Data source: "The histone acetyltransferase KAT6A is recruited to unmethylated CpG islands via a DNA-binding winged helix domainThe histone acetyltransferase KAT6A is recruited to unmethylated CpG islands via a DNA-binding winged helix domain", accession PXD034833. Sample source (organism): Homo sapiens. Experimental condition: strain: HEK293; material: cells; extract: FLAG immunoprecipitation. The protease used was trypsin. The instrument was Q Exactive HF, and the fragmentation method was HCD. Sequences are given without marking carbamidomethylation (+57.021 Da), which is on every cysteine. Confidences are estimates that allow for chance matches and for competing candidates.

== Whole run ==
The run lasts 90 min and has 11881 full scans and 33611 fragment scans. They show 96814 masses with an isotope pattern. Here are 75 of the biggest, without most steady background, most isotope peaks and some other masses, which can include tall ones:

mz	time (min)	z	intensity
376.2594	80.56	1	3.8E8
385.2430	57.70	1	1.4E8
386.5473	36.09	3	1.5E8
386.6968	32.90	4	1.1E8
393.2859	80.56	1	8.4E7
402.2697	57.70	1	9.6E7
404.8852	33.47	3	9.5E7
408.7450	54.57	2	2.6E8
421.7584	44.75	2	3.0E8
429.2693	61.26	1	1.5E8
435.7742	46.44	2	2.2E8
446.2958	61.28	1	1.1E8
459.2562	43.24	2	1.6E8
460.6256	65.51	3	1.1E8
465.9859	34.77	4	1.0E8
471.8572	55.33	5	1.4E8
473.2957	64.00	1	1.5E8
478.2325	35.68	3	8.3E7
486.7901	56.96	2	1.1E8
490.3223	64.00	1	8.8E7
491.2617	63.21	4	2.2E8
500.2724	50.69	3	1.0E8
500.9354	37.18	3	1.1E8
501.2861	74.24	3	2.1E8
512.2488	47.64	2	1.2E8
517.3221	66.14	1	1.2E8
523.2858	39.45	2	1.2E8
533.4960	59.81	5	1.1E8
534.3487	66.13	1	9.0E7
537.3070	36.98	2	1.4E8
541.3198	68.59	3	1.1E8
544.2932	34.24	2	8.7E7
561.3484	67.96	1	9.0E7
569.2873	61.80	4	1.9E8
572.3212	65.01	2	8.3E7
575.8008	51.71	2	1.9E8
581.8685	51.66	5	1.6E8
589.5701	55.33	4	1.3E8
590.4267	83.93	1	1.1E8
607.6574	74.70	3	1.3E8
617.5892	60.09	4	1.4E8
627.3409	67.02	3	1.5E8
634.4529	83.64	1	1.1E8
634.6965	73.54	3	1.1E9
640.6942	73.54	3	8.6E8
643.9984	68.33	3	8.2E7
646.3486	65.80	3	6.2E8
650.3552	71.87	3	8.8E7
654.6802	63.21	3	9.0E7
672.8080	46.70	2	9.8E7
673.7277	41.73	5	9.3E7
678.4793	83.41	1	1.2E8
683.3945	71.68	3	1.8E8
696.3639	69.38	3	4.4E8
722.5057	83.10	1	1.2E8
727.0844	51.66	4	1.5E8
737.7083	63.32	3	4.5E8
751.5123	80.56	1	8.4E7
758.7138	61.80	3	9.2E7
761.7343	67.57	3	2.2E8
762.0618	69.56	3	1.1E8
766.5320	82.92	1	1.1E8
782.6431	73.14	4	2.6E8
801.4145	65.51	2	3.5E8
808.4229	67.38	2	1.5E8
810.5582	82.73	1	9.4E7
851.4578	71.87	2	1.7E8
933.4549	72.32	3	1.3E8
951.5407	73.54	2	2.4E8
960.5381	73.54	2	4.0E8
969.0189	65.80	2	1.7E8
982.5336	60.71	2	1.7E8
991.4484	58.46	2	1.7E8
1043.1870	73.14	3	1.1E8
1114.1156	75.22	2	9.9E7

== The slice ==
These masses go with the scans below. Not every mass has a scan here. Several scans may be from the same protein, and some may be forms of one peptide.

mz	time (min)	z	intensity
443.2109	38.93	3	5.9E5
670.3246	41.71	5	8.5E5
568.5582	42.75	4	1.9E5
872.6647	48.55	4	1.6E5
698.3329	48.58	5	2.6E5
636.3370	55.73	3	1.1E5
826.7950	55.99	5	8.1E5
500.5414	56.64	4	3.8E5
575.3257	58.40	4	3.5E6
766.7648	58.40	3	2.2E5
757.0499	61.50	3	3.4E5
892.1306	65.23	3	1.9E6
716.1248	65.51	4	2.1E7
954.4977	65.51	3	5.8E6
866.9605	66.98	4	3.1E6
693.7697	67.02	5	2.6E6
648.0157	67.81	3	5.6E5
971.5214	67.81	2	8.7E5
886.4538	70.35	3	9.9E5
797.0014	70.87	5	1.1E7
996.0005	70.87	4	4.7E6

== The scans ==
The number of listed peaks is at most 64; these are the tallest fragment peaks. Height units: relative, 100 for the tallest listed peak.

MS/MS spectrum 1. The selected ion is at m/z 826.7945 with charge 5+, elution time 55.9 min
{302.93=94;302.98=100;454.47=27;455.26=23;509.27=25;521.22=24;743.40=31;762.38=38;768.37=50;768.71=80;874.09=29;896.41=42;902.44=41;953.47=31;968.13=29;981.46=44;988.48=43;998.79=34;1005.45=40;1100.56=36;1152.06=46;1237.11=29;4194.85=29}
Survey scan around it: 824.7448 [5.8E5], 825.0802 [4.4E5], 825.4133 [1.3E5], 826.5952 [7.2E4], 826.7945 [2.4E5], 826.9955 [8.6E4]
Sequence: unidentified

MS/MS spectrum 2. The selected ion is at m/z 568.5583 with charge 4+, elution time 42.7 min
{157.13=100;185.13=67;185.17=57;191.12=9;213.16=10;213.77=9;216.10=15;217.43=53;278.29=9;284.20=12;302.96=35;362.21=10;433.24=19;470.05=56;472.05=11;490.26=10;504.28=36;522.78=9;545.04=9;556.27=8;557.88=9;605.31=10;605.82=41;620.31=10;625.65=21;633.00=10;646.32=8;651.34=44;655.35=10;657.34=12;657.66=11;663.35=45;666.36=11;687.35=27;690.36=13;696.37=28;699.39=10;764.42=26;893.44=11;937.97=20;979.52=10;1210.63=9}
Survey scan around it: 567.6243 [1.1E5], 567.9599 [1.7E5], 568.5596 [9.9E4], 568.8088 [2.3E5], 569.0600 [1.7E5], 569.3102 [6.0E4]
Sequence: ALVIGKDHESKNSQLFAASQK [confident, 99%]
Source protein: Isoform 2 of Chromodomain Y-like protein (CDYL, Q9Y232-2) (or a close relative)
Assignments: {"157.13": "a2", "185.13": "b2", "216.10": "internal SQ", "284.20": "b3", "362.21": "y3", "433.24": "y4", "490.26": "y9(2+)", "504.28": "y5", "625.65": "y17(3+)", "651.34": "y6", "663.35": "y18(3+)", "666.36": "b19(3+)", "690.36": "b13(2+)", "696.37": "y19(3+)", "764.42": "y7", "937.97": "y17(2+)", "979.52": "y9"}

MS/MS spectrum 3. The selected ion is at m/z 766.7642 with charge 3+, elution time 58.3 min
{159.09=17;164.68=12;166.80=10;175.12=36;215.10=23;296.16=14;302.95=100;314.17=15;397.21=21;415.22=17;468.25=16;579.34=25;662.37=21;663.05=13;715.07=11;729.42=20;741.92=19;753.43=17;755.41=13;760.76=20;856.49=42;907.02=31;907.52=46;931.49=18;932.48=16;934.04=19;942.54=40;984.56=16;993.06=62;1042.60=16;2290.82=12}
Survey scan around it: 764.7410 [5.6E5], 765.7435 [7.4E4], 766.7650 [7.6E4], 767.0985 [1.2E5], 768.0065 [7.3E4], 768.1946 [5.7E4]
Sequence: (ac)-ATVTATTKVPEIRDVTRIER [fairly confident, 90%]
Source protein: RuvB-like 2 (RUVBL2, Q9Y230)
Assignments: {"175.12": "y1", "215.10": "b2", "296.16": "b3-18", "314.17": "b3", "397.21": "b4-18", "415.22": "b4", "468.25": "b5-18", "579.34": "y9(2+)", "662.37": "y17(3+)", "741.92": "y12(2+)", "760.76": "precursor-18(3+)", "856.49": "y14(2+)", "907.02": "y15(2+)", "907.52": "y15(2+) M+1", "942.54": "y16(2+)", "984.56": "y17-17(2+)", "993.06": "y17(2+)", "1042.60": "y18(2+)"}

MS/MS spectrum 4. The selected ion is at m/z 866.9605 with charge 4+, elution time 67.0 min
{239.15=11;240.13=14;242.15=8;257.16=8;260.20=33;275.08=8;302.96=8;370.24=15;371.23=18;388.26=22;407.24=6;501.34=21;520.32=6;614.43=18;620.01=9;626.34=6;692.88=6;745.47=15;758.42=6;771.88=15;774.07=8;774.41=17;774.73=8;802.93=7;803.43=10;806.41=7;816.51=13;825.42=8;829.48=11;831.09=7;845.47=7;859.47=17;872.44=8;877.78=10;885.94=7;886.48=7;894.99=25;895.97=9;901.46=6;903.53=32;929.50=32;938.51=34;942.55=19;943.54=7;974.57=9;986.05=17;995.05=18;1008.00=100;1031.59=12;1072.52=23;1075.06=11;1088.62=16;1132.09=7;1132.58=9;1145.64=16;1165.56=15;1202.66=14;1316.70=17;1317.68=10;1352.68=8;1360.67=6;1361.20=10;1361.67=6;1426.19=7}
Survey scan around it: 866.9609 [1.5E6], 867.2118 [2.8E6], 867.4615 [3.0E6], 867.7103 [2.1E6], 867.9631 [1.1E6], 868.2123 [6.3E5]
Sequence: IVGHLTHALKQGEYGLASICNGGGGASAMLIQKL [confident, 99%]
Source protein: Acetyl-CoA acetyltransferase, mitochondrial (ACAT1, P24752)
Assignments: {"242.15": "internal IQ", "257.16": "internal KQ", "260.20": "y2", "275.08": "internal CN", "370.24": "y3-18", "371.23": "y3-17", "388.26": "y3", "407.24": "b4", "501.34": "y4", "520.32": "b5", "614.43": "y5", "692.88": "b13(2+)", "745.47": "y6", "758.42": "b7", "774.07": "b22(3+)", "774.41": "b14(2+)", "802.93": "b15(2+)", "803.43": "b15(2+) M+1", "816.51": "y7", "829.48": "b8", "831.09": "b25(3+)", "859.47": "b16(2+)", "886.48": "b17-17(2+)", "894.99": "b17(2+)", "903.53": "y8", "929.50": "b18-18(2+)", "938.51": "b18(2+)", "942.55": "b9", "974.57": "y9", "986.05": "b19-18(2+)", "995.05": "b19(2+)", "1031.59": "y10", "1075.06": "b20(2+)", "1088.62": "y11", "1132.09": "b21(2+)", "1145.64": "y12", "1202.66": "y13", "1316.70": "y14", "1360.67": "b28(2+)", "1426.19": "b29(2+)"}

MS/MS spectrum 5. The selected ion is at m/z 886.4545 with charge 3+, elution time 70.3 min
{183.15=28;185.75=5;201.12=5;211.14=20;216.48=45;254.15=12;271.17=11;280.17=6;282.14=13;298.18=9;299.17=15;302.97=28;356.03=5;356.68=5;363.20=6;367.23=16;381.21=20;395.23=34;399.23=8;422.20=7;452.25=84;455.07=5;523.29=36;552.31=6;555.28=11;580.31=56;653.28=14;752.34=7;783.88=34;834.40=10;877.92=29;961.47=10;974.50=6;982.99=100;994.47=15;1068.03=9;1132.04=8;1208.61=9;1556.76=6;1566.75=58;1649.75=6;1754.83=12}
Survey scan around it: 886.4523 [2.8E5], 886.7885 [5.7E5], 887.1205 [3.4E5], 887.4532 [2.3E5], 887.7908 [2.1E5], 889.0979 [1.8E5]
Sequence: (pyro)-QAVLGAGLPISTPCTTINKVCASGMK [confident, 99%]
Source protein: Acetyl-CoA acetyltransferase, mitochondrial (ACAT1, P24752)
Assignments: {"183.15": "internal LP-28", "201.12": "internal IS", "211.14": "internal LP", "254.15": "a3", "280.17": "internal PIS-18", "282.14": "b3", "298.18": "internal PIS", "299.17": "internal LGAG", "367.23": "a4", "395.23": "b4", "399.23": "internal PIST", "422.20": "y4", "452.25": "b5", "523.29": "b6", "552.31": "a7", "580.31": "b7", "653.28": "y6", "752.34": "y7", "783.88": "y14(2+)", "834.40": "y15(2+)", "877.92": "y16(2+)", "982.99": "y18(2+)", "994.47": "y9", "1068.03": "y20(2+)", "1208.61": "y11", "1566.75": "y14", "1754.83": "y16"}

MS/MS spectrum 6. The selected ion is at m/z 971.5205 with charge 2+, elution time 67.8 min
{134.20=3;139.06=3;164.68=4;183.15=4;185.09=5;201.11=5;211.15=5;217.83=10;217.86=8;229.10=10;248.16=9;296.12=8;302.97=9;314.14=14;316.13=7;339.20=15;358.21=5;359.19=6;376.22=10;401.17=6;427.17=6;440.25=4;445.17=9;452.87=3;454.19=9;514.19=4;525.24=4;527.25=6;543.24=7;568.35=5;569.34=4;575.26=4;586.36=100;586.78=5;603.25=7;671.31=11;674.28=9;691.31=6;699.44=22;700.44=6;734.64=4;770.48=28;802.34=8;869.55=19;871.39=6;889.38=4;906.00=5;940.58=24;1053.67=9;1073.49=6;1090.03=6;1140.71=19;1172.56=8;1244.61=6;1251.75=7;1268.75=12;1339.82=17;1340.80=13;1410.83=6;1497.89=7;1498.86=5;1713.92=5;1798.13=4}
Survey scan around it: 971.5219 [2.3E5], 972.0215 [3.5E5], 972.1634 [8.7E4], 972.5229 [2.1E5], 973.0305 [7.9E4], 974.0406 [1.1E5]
Sequence: MPSESAAQSLAVALPLQTK [confident, 99%]
Source protein: Pleiotropic regulator 1 (PLRG1, O43660)
Assignments: {"183.15": "internal LP-28", "185.09": "internal PS", "201.11": "a2", "211.15": "internal LP", "229.10": "b2", "248.16": "y2", "296.12": "internal PSE-18", "314.14": "internal PSE", "316.13": "b3", "339.20": "internal PLQ", "358.21": "y3-18", "359.19": "y3-17", "376.22": "y3", "401.17": "internal PSES", "427.17": "b4-18", "440.25": "internal PLQT", "445.17": "b4", "514.19": "b5-18", "543.24": "internal PSESAA", "568.35": "y5-18", "569.34": "y5-17", "586.36": "y5", "603.25": "b6", "674.28": "b7", "699.44": "y6", "770.48": "y7", "802.34": "b8", "869.55": "y8", "889.38": "b9", "906.00": "y18(2+)", "940.58": "y9", "1053.67": "y10", "1073.49": "b11", "1140.71": "y11", "1172.56": "b12", "1251.75": "y12-17", "1268.75": "y12", "1339.82": "y13", "1410.83": "y14", "1497.89": "y15", "1713.92": "y17"}

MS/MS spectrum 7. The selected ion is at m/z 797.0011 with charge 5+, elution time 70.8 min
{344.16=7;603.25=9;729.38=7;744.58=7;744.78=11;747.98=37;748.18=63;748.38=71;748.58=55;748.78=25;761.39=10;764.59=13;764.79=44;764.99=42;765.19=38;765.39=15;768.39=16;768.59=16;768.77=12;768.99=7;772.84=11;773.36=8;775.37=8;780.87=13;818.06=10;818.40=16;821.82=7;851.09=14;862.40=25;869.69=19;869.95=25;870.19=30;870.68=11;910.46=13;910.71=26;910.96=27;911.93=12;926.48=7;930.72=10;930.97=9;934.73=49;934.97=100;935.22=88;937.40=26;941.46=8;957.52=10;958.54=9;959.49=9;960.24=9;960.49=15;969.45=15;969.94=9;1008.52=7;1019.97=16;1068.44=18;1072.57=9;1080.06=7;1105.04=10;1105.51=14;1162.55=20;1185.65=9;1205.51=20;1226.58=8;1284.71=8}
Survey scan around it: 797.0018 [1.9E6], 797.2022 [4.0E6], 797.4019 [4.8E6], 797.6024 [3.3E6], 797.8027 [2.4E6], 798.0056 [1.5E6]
Sequence: GSTPYGGVKLEDLIVKDGLTDVYNKIHMGSCAENTAK [fairly confident, 90%]
Source protein: Acetyl-CoA acetyltransferase, mitochondrial (ACAT1, P24752)
Assignments: {"603.25": "y11(2+)", "747.98": "y34(5+)", "748.18": "y34(5+) M+1", "748.38": "y34(5+) M+2", "748.58": "y34(5+) M+3", "775.37": "y21(3+)", "780.87": "y14(2+)", "818.06": "y22(3+)", "818.40": "y22(3+) M+1", "851.09": "y23(3+)", "862.40": "y15(2+)", "911.93": "y16(2+)", "926.48": "y25(3+)", "937.40": "y9", "969.45": "y17(2+)", "1019.97": "y18(2+)", "1068.44": "y10", "1080.06": "b21(2+)", "1105.04": "y20(2+)", "1162.55": "y21(2+)", "1205.51": "y11", "1226.58": "y22(2+)"}

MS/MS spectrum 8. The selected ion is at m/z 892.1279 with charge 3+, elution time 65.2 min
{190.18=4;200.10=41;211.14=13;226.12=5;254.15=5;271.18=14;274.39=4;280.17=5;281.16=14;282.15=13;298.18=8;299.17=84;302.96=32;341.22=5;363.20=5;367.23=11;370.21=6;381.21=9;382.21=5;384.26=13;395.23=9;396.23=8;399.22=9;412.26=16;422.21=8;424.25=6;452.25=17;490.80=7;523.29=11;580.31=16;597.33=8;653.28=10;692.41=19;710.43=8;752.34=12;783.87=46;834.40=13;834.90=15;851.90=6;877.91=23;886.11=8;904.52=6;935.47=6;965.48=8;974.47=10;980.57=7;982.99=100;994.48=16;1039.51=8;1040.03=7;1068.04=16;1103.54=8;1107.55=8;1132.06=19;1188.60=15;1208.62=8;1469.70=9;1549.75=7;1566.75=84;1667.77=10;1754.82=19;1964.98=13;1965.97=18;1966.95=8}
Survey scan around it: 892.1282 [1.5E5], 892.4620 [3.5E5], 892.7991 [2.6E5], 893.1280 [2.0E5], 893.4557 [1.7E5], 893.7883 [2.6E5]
Relative to scan 5, the neutral mass is about 17.02 Da heavier. Recurring here: scan 5's y11, y14, y14(2+), y15(2+), y16, y16(2+), y18(2+) and y20(2+). Moved by the same mass: scan 5's b3 to 299.17, b4 to 412.26, b7 to 597.33.
Sequence: QAVLGAGLPISTPCTTINKVCASGMK [confident, 99%]
Source protein: Acetyl-CoA acetyltransferase, mitochondrial (ACAT1, P24752)
Assignments: {"200.10": "b2", "211.14": "internal LP", "271.18": "a3", "280.17": "internal PIS-18", "281.16": "b3-18", "282.15": "b3-17", "298.18": "internal PIS", "299.17": "b3", "384.26": "a4", "395.23": "b4-17", "399.22": "internal PIST", "412.26": "b4", "422.21": "y4", "452.25": "b5-17", "523.29": "b6-17", "580.31": "b7-17", "597.33": "b7", "653.28": "y6", "692.41": "b8-18", "710.43": "b8", "752.34": "y7", "783.87": "y14(2+)", "834.40": "y15(2+)", "834.90": "y15(2+) M+1", "877.91": "y16(2+)", "886.11": "precursor-18(3+)", "974.47": "y18-17(2+)", "982.99": "y18(2+)", "994.48": "y9", "1039.51": "y19(2+)", "1068.04": "y20(2+)", "1103.54": "y21(2+)", "1107.55": "y10", "1132.06": "y22(2+)", "1188.60": "y23(2+)", "1208.62": "y11", "1469.70": "y13", "1566.75": "y14", "1667.77": "y15", "1754.82": "y16", "1964.98": "y18"}

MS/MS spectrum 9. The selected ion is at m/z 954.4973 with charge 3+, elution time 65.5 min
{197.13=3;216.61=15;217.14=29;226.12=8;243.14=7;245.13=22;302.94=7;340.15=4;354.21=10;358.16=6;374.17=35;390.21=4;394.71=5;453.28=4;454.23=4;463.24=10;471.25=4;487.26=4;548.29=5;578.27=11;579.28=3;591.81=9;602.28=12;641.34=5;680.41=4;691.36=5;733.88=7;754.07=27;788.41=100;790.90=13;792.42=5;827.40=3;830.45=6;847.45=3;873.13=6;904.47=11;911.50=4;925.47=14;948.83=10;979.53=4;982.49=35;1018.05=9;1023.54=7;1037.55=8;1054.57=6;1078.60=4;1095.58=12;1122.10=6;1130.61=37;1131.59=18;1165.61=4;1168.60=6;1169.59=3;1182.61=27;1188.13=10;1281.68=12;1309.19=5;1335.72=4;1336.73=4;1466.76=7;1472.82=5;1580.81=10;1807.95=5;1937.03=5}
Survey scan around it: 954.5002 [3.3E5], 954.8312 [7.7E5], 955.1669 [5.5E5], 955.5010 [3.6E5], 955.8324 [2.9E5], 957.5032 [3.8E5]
Sequence: MLEIDPQKVNINGGAVSLGHPIGMSGAR [confident, 99%]
Source protein: Acetyl-CoA acetyltransferase, mitochondrial (ACAT1, P24752)
Assignments: {"217.14": "a2", "226.12": "internal PQ", "243.14": "internal LE", "245.13": "b2", "340.15": "internal EID-18", "354.21": "internal PQK", "358.16": "internal EID", "374.17": "b3", "390.21": "y4", "394.71": "y8(2+)", "453.28": "internal PQKV", "454.23": "y9-18(2+)", "463.24": "y9(2+)", "471.25": "internal LEID", "487.26": "b4", "548.29": "y11(2+)", "578.27": "y6", "591.81": "y12(2+)", "602.28": "b5", "641.34": "b11(2+)", "680.41": "internal PQKVNI", "691.36": "y7", "733.88": "y16(2+)", "788.41": "y8", "790.90": "b15(2+)", "827.40": "b7", "847.45": "y18(2+)", "873.13": "y26(3+)", "904.47": "y19(2+)", "925.47": "y9", "948.83": "precursor-17(3+)", "982.49": "y10", "1018.05": "y21(2+)", "1037.55": "b20(2+)", "1054.57": "b9", "1095.58": "y11", "1122.10": "y23-17(2+)", "1130.61": "y23(2+)", "1168.60": "b10", "1182.61": "y12", "1188.13": "y24(2+)", "1281.68": "b11", "1309.19": "y26(2+)", "1466.76": "y16", "1580.81": "b15", "1807.95": "y19", "1937.03": "b19"}

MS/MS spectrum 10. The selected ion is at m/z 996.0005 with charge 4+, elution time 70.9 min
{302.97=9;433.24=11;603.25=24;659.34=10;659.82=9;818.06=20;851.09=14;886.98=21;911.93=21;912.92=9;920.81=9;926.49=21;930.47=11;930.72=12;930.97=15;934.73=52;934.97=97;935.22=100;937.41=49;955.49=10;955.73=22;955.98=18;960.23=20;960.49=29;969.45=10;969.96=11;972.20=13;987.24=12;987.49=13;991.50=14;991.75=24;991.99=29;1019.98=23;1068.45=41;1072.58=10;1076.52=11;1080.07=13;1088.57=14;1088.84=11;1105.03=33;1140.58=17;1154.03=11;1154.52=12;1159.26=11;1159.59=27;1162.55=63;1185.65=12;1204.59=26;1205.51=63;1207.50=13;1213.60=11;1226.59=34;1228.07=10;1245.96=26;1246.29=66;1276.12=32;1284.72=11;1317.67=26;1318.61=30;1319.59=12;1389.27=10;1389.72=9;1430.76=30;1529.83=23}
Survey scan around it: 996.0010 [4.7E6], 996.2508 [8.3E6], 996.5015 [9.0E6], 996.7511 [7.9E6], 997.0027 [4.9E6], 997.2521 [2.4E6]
The same neutral mass as scan 7, at another charge and at about the same time. The peaks in common include scan 7's y17(2+), y18(2+), y20(2+), y21(2+), y22(2+), y22(3+), y23(3+) and y25(3+).
Sequence: GSTPYGGVKLEDLIVKDGLTDVYNKIHMGSCAENTAK [confident, 99%]
Source protein: Acetyl-CoA acetyltransferase, mitochondrial (ACAT1, P24752)
Assignments: {"433.24": "y4", "603.25": "y11(2+)", "659.34": "b13(2+)", "818.06": "y22(3+)", "851.09": "y23(3+)", "886.98": "b17(2+)", "911.93": "y16(2+)", "926.49": "y25(3+)", "934.73": "y34(4+)", "934.97": "y34(4+) M+1", "935.22": "y34(4+) M+2", "937.41": "y9", "969.45": "y17(2+)", "991.50": "precursor-18(4+)", "991.75": "precursor-17(4+)", "991.99": "precursor-17(4+) M+1", "1019.98": "y18(2+)", "1068.45": "y10", "1076.52": "y19(2+)", "1080.07": "b21(2+)", "1105.03": "y20(2+)", "1140.58": "b32(3+)", "1154.03": "y21-17(2+)", "1159.26": "y32(3+)", "1159.59": "y32(3+) M+1", "1162.55": "y21(2+)", "1204.59": "b12", "1205.51": "y11", "1213.60": "y33(3+)", "1226.59": "y22(2+)", "1245.96": "y34(3+)", "1246.29": "y34(3+) M+1", "1276.12": "y23(2+)", "1317.67": "b13", "1430.76": "b14", "1529.83": "b15"}

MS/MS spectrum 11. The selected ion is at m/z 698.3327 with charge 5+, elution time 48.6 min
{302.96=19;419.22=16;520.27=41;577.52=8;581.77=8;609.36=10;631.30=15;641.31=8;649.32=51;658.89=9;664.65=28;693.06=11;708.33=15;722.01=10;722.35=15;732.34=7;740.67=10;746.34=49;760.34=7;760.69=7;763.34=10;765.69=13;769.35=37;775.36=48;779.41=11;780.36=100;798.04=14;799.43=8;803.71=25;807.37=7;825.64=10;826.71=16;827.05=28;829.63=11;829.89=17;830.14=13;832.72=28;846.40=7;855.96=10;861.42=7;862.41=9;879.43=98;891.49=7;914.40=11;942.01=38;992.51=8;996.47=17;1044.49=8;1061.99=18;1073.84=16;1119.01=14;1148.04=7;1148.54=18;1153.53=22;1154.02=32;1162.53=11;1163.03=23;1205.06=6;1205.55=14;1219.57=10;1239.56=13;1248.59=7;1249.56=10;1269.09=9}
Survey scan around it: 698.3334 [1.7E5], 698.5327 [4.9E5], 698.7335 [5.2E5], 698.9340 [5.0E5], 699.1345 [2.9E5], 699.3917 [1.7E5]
Sequence: TAPSGSEYRHPGASDRPQPTAMNSIVMETGNTK [fairly confident, 90%]
Source protein: Pleiotropic regulator 1 (PLRG1, O43660)
Assignments: {"419.22": "y4", "520.27": "y5", "631.30": "y6-18", "649.32": "y6", "664.65": "b19(3+)", "722.01": "b21(3+)", "765.69": "b22(3+)", "780.36": "y7", "803.71": "b23(3+)", "832.72": "b24(3+)", "861.42": "y16(2+)", "862.41": "y8-17", "879.43": "y8", "992.51": "y9", "996.47": "b19(2+)", "1044.49": "y29(3+)", "1148.04": "b22(2+)", "1148.54": "b22(2+) M+1", "1205.06": "b23(2+)", "1205.55": "b23(2+) M+1", "1239.56": "b24-18(2+)", "1248.59": "b24(2+)"}

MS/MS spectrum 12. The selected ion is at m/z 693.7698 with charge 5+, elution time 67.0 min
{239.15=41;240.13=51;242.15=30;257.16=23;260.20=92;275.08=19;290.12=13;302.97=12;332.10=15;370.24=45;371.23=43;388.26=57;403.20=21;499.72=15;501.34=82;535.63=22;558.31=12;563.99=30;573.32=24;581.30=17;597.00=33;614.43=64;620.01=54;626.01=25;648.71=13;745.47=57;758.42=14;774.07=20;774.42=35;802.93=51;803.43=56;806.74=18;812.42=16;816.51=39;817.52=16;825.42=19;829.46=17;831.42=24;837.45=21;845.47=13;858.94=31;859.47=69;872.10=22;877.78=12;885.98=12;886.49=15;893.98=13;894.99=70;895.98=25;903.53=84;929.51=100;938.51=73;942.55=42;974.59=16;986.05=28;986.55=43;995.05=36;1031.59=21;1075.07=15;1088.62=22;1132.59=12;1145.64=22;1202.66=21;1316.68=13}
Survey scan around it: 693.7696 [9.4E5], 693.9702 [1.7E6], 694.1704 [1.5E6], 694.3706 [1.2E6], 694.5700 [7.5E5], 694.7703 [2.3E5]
Same neutral mass as scan 4, in a different charge state and at about the same time. Shared peaks include that scan's y6, y7, y8, y10, y11, y12, y13 and y14.
Sequence: IVGHLTHALKQGEYGLASICNGGGGASAMLIQKL [confident, 99%]
Source protein: Acetyl-CoA acetyltransferase, mitochondrial (ACAT1, P24752)
Assignments: {"242.15": "internal IQ", "257.16": "internal KQ", "260.20": "y2", "275.08": "internal CN", "290.12": "internal SAM", "332.10": "internal CNG", "370.24": "y3-18", "371.23": "y3-17", "388.26": "y3", "403.20": "internal SAML", "501.34": "y4", "535.63": "b15(3+)", "573.32": "y12(2+)", "597.00": "b17(3+)", "614.43": "y5", "626.01": "b18(3+)", "745.47": "y6", "758.42": "b7", "774.07": "b22(3+)", "774.42": "b14(2+)", "802.93": "b15(2+)", "803.43": "b15(2+) M+1", "816.51": "y7", "829.46": "b8", "859.47": "b16(2+)", "885.98": "b17-18(2+)", "886.49": "b17-17(2+)", "894.99": "b17(2+)", "903.53": "y8", "929.51": "b18-18(2+)", "938.51": "b18(2+)", "942.55": "b9", "986.05": "b19-18(2+)", "986.55": "b19-18(2+) M+1", "995.05": "b19(2+)", "1031.59": "y10", "1075.07": "b20(2+)", "1088.62": "y11", "1145.64": "y12", "1202.66": "y13", "1316.68": "y14"}

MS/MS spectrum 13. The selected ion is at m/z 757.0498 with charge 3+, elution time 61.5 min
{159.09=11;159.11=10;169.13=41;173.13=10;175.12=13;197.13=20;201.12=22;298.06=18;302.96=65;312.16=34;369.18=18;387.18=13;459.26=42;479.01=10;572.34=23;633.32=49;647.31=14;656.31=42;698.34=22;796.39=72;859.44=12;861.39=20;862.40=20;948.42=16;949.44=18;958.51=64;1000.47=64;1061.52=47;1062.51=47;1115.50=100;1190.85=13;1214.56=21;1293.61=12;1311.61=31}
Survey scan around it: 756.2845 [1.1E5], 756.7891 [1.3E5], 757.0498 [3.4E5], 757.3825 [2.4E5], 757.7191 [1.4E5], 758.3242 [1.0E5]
Sequence: ASEVLKSSGVPVDGFYTEEVR [fairly confident, 90%]
Source protein: Cancer-related nucleoside-triphosphatase (NTPCR, Q9BSD7)
Assignments: {"169.13": "internal VP-28", "175.12": "y1", "197.13": "internal VP", "312.16": "internal PVD", "369.18": "b4-18", "387.18": "b4", "633.32": "y5", "647.31": "y11-18(2+)", "656.31": "y11(2+)", "796.39": "y6", "859.44": "b9", "958.51": "b10", "1000.47": "y8", "1115.50": "y9", "1214.56": "y10", "1293.61": "y11-18", "1311.61": "y11"}

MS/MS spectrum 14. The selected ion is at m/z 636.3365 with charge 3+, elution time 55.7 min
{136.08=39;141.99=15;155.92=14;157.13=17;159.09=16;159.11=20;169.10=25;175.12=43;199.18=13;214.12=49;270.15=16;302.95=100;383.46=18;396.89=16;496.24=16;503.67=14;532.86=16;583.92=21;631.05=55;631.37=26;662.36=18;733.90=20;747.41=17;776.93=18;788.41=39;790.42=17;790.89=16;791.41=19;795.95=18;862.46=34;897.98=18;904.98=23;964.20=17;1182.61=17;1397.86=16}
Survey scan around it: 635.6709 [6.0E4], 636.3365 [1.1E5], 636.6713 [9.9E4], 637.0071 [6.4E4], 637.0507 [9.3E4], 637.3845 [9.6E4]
Against scan 9, the neutral mass is about 954.48 Da lighter. The peaks in common include scan 9's y8 and y12. Shifted by that mass: that scan's b10 to 214.12 (b2 here).
Sequence: VNINGGAVSLGHPIGMSGAR [fairly confident, 90%]
Source protein: Acetyl-CoA acetyltransferase, mitochondrial (ACAT1, P24752)
Assignments: {"175.12": "y1", "214.12": "b2", "788.41": "y8", "1182.61": "y12"}

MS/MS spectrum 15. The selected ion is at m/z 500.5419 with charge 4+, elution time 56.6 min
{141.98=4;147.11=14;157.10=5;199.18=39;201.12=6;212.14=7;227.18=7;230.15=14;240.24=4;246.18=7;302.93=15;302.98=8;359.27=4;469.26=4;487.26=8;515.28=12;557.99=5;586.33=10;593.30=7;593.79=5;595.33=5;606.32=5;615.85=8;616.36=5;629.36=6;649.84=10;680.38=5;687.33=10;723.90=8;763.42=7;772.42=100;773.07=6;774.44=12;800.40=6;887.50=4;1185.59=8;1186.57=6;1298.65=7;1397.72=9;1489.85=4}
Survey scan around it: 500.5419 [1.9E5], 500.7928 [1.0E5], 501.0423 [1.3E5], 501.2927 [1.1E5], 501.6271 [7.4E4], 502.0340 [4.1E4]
Sequence: LITKPSEGTTLRVEDLVK [confident, 99%]
Source protein: Double-strand break repair protein MRE11 (MRE11, P49959)
Assignments: {"147.11": "y1", "199.18": "a2", "212.14": "internal TK-18", "227.18": "b2", "230.15": "internal TK", "246.18": "y2", "359.27": "y3", "515.28": "y14(3+)", "557.99": "y15(3+)", "615.85": "y11(2+)", "629.36": "y17(3+)", "680.38": "y12(2+)", "723.90": "y13(2+)", "763.42": "b14(2+)", "772.42": "y14(2+)"}

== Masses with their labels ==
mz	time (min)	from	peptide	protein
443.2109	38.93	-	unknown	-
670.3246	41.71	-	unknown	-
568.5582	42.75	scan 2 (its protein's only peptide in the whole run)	ALVIGKDHESKNSQLFAASQK	CDYL (or a close relative) (rests on one peptide)
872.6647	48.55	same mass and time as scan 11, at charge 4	TAPSGSEYRHPGASDRPQPTAMNSIVMETGNTK	PLRG1
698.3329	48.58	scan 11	TAPSGSEYRHPGASDRPQPTAMNSIVMETGNTK	PLRG1
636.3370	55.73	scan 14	VNINGGAVSLGHPIGMSGAR	ACAT1
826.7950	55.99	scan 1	unknown	-
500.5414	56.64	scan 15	LITKPSEGTTLRVEDLVK	MRE11
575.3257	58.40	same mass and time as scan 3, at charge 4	(ac)-ATVTATTKVPEIRDVTRIER	RUVBL2
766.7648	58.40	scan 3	(ac)-ATVTATTKVPEIRDVTRIER	RUVBL2
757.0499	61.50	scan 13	ASEVLKSSGVPVDGFYTEEVR	NTPCR
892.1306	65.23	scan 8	QAVLGAGLPISTPCTTINKVCASGMK	ACAT1
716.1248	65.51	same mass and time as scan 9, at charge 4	MLEIDPQKVNINGGAVSLGHPIGMSGAR	ACAT1
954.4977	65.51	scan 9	MLEIDPQKVNINGGAVSLGHPIGMSGAR	ACAT1
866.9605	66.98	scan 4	IVGHLTHALKQGEYGLASICNGGGGASAMLIQKL	ACAT1
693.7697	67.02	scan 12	IVGHLTHALKQGEYGLASICNGGGGASAMLIQKL	ACAT1
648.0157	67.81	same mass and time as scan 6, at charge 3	MPSESAAQSLAVALPLQTK	PLRG1
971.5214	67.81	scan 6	MPSESAAQSLAVALPLQTK	PLRG1
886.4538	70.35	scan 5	(pyro)-QAVLGAGLPISTPCTTINKVCASGMK	ACAT1
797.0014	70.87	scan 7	GSTPYGGVKLEDLIVKDGLTDVYNKIHMGSCAENTAK	ACAT1
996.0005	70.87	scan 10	GSTPYGGVKLEDLIVKDGLTDVYNKIHMGSCAENTAK	ACAT1

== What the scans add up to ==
- Scans 4, 5, 7, 8, 9, 10, 12 and 14: 5 peptides of Acetyl-CoA acetyltransferase, mitochondrial (ACAT1, P24752). These scans cover residues 106-131, 166-202 and 366-427 of its 427 residues.
- Scans 6 and 11: 2 peptides of Pleiotropic regulator 1 (PLRG1, O43660). These scans cover residues 117-135 and 141-173 of its 514 residues.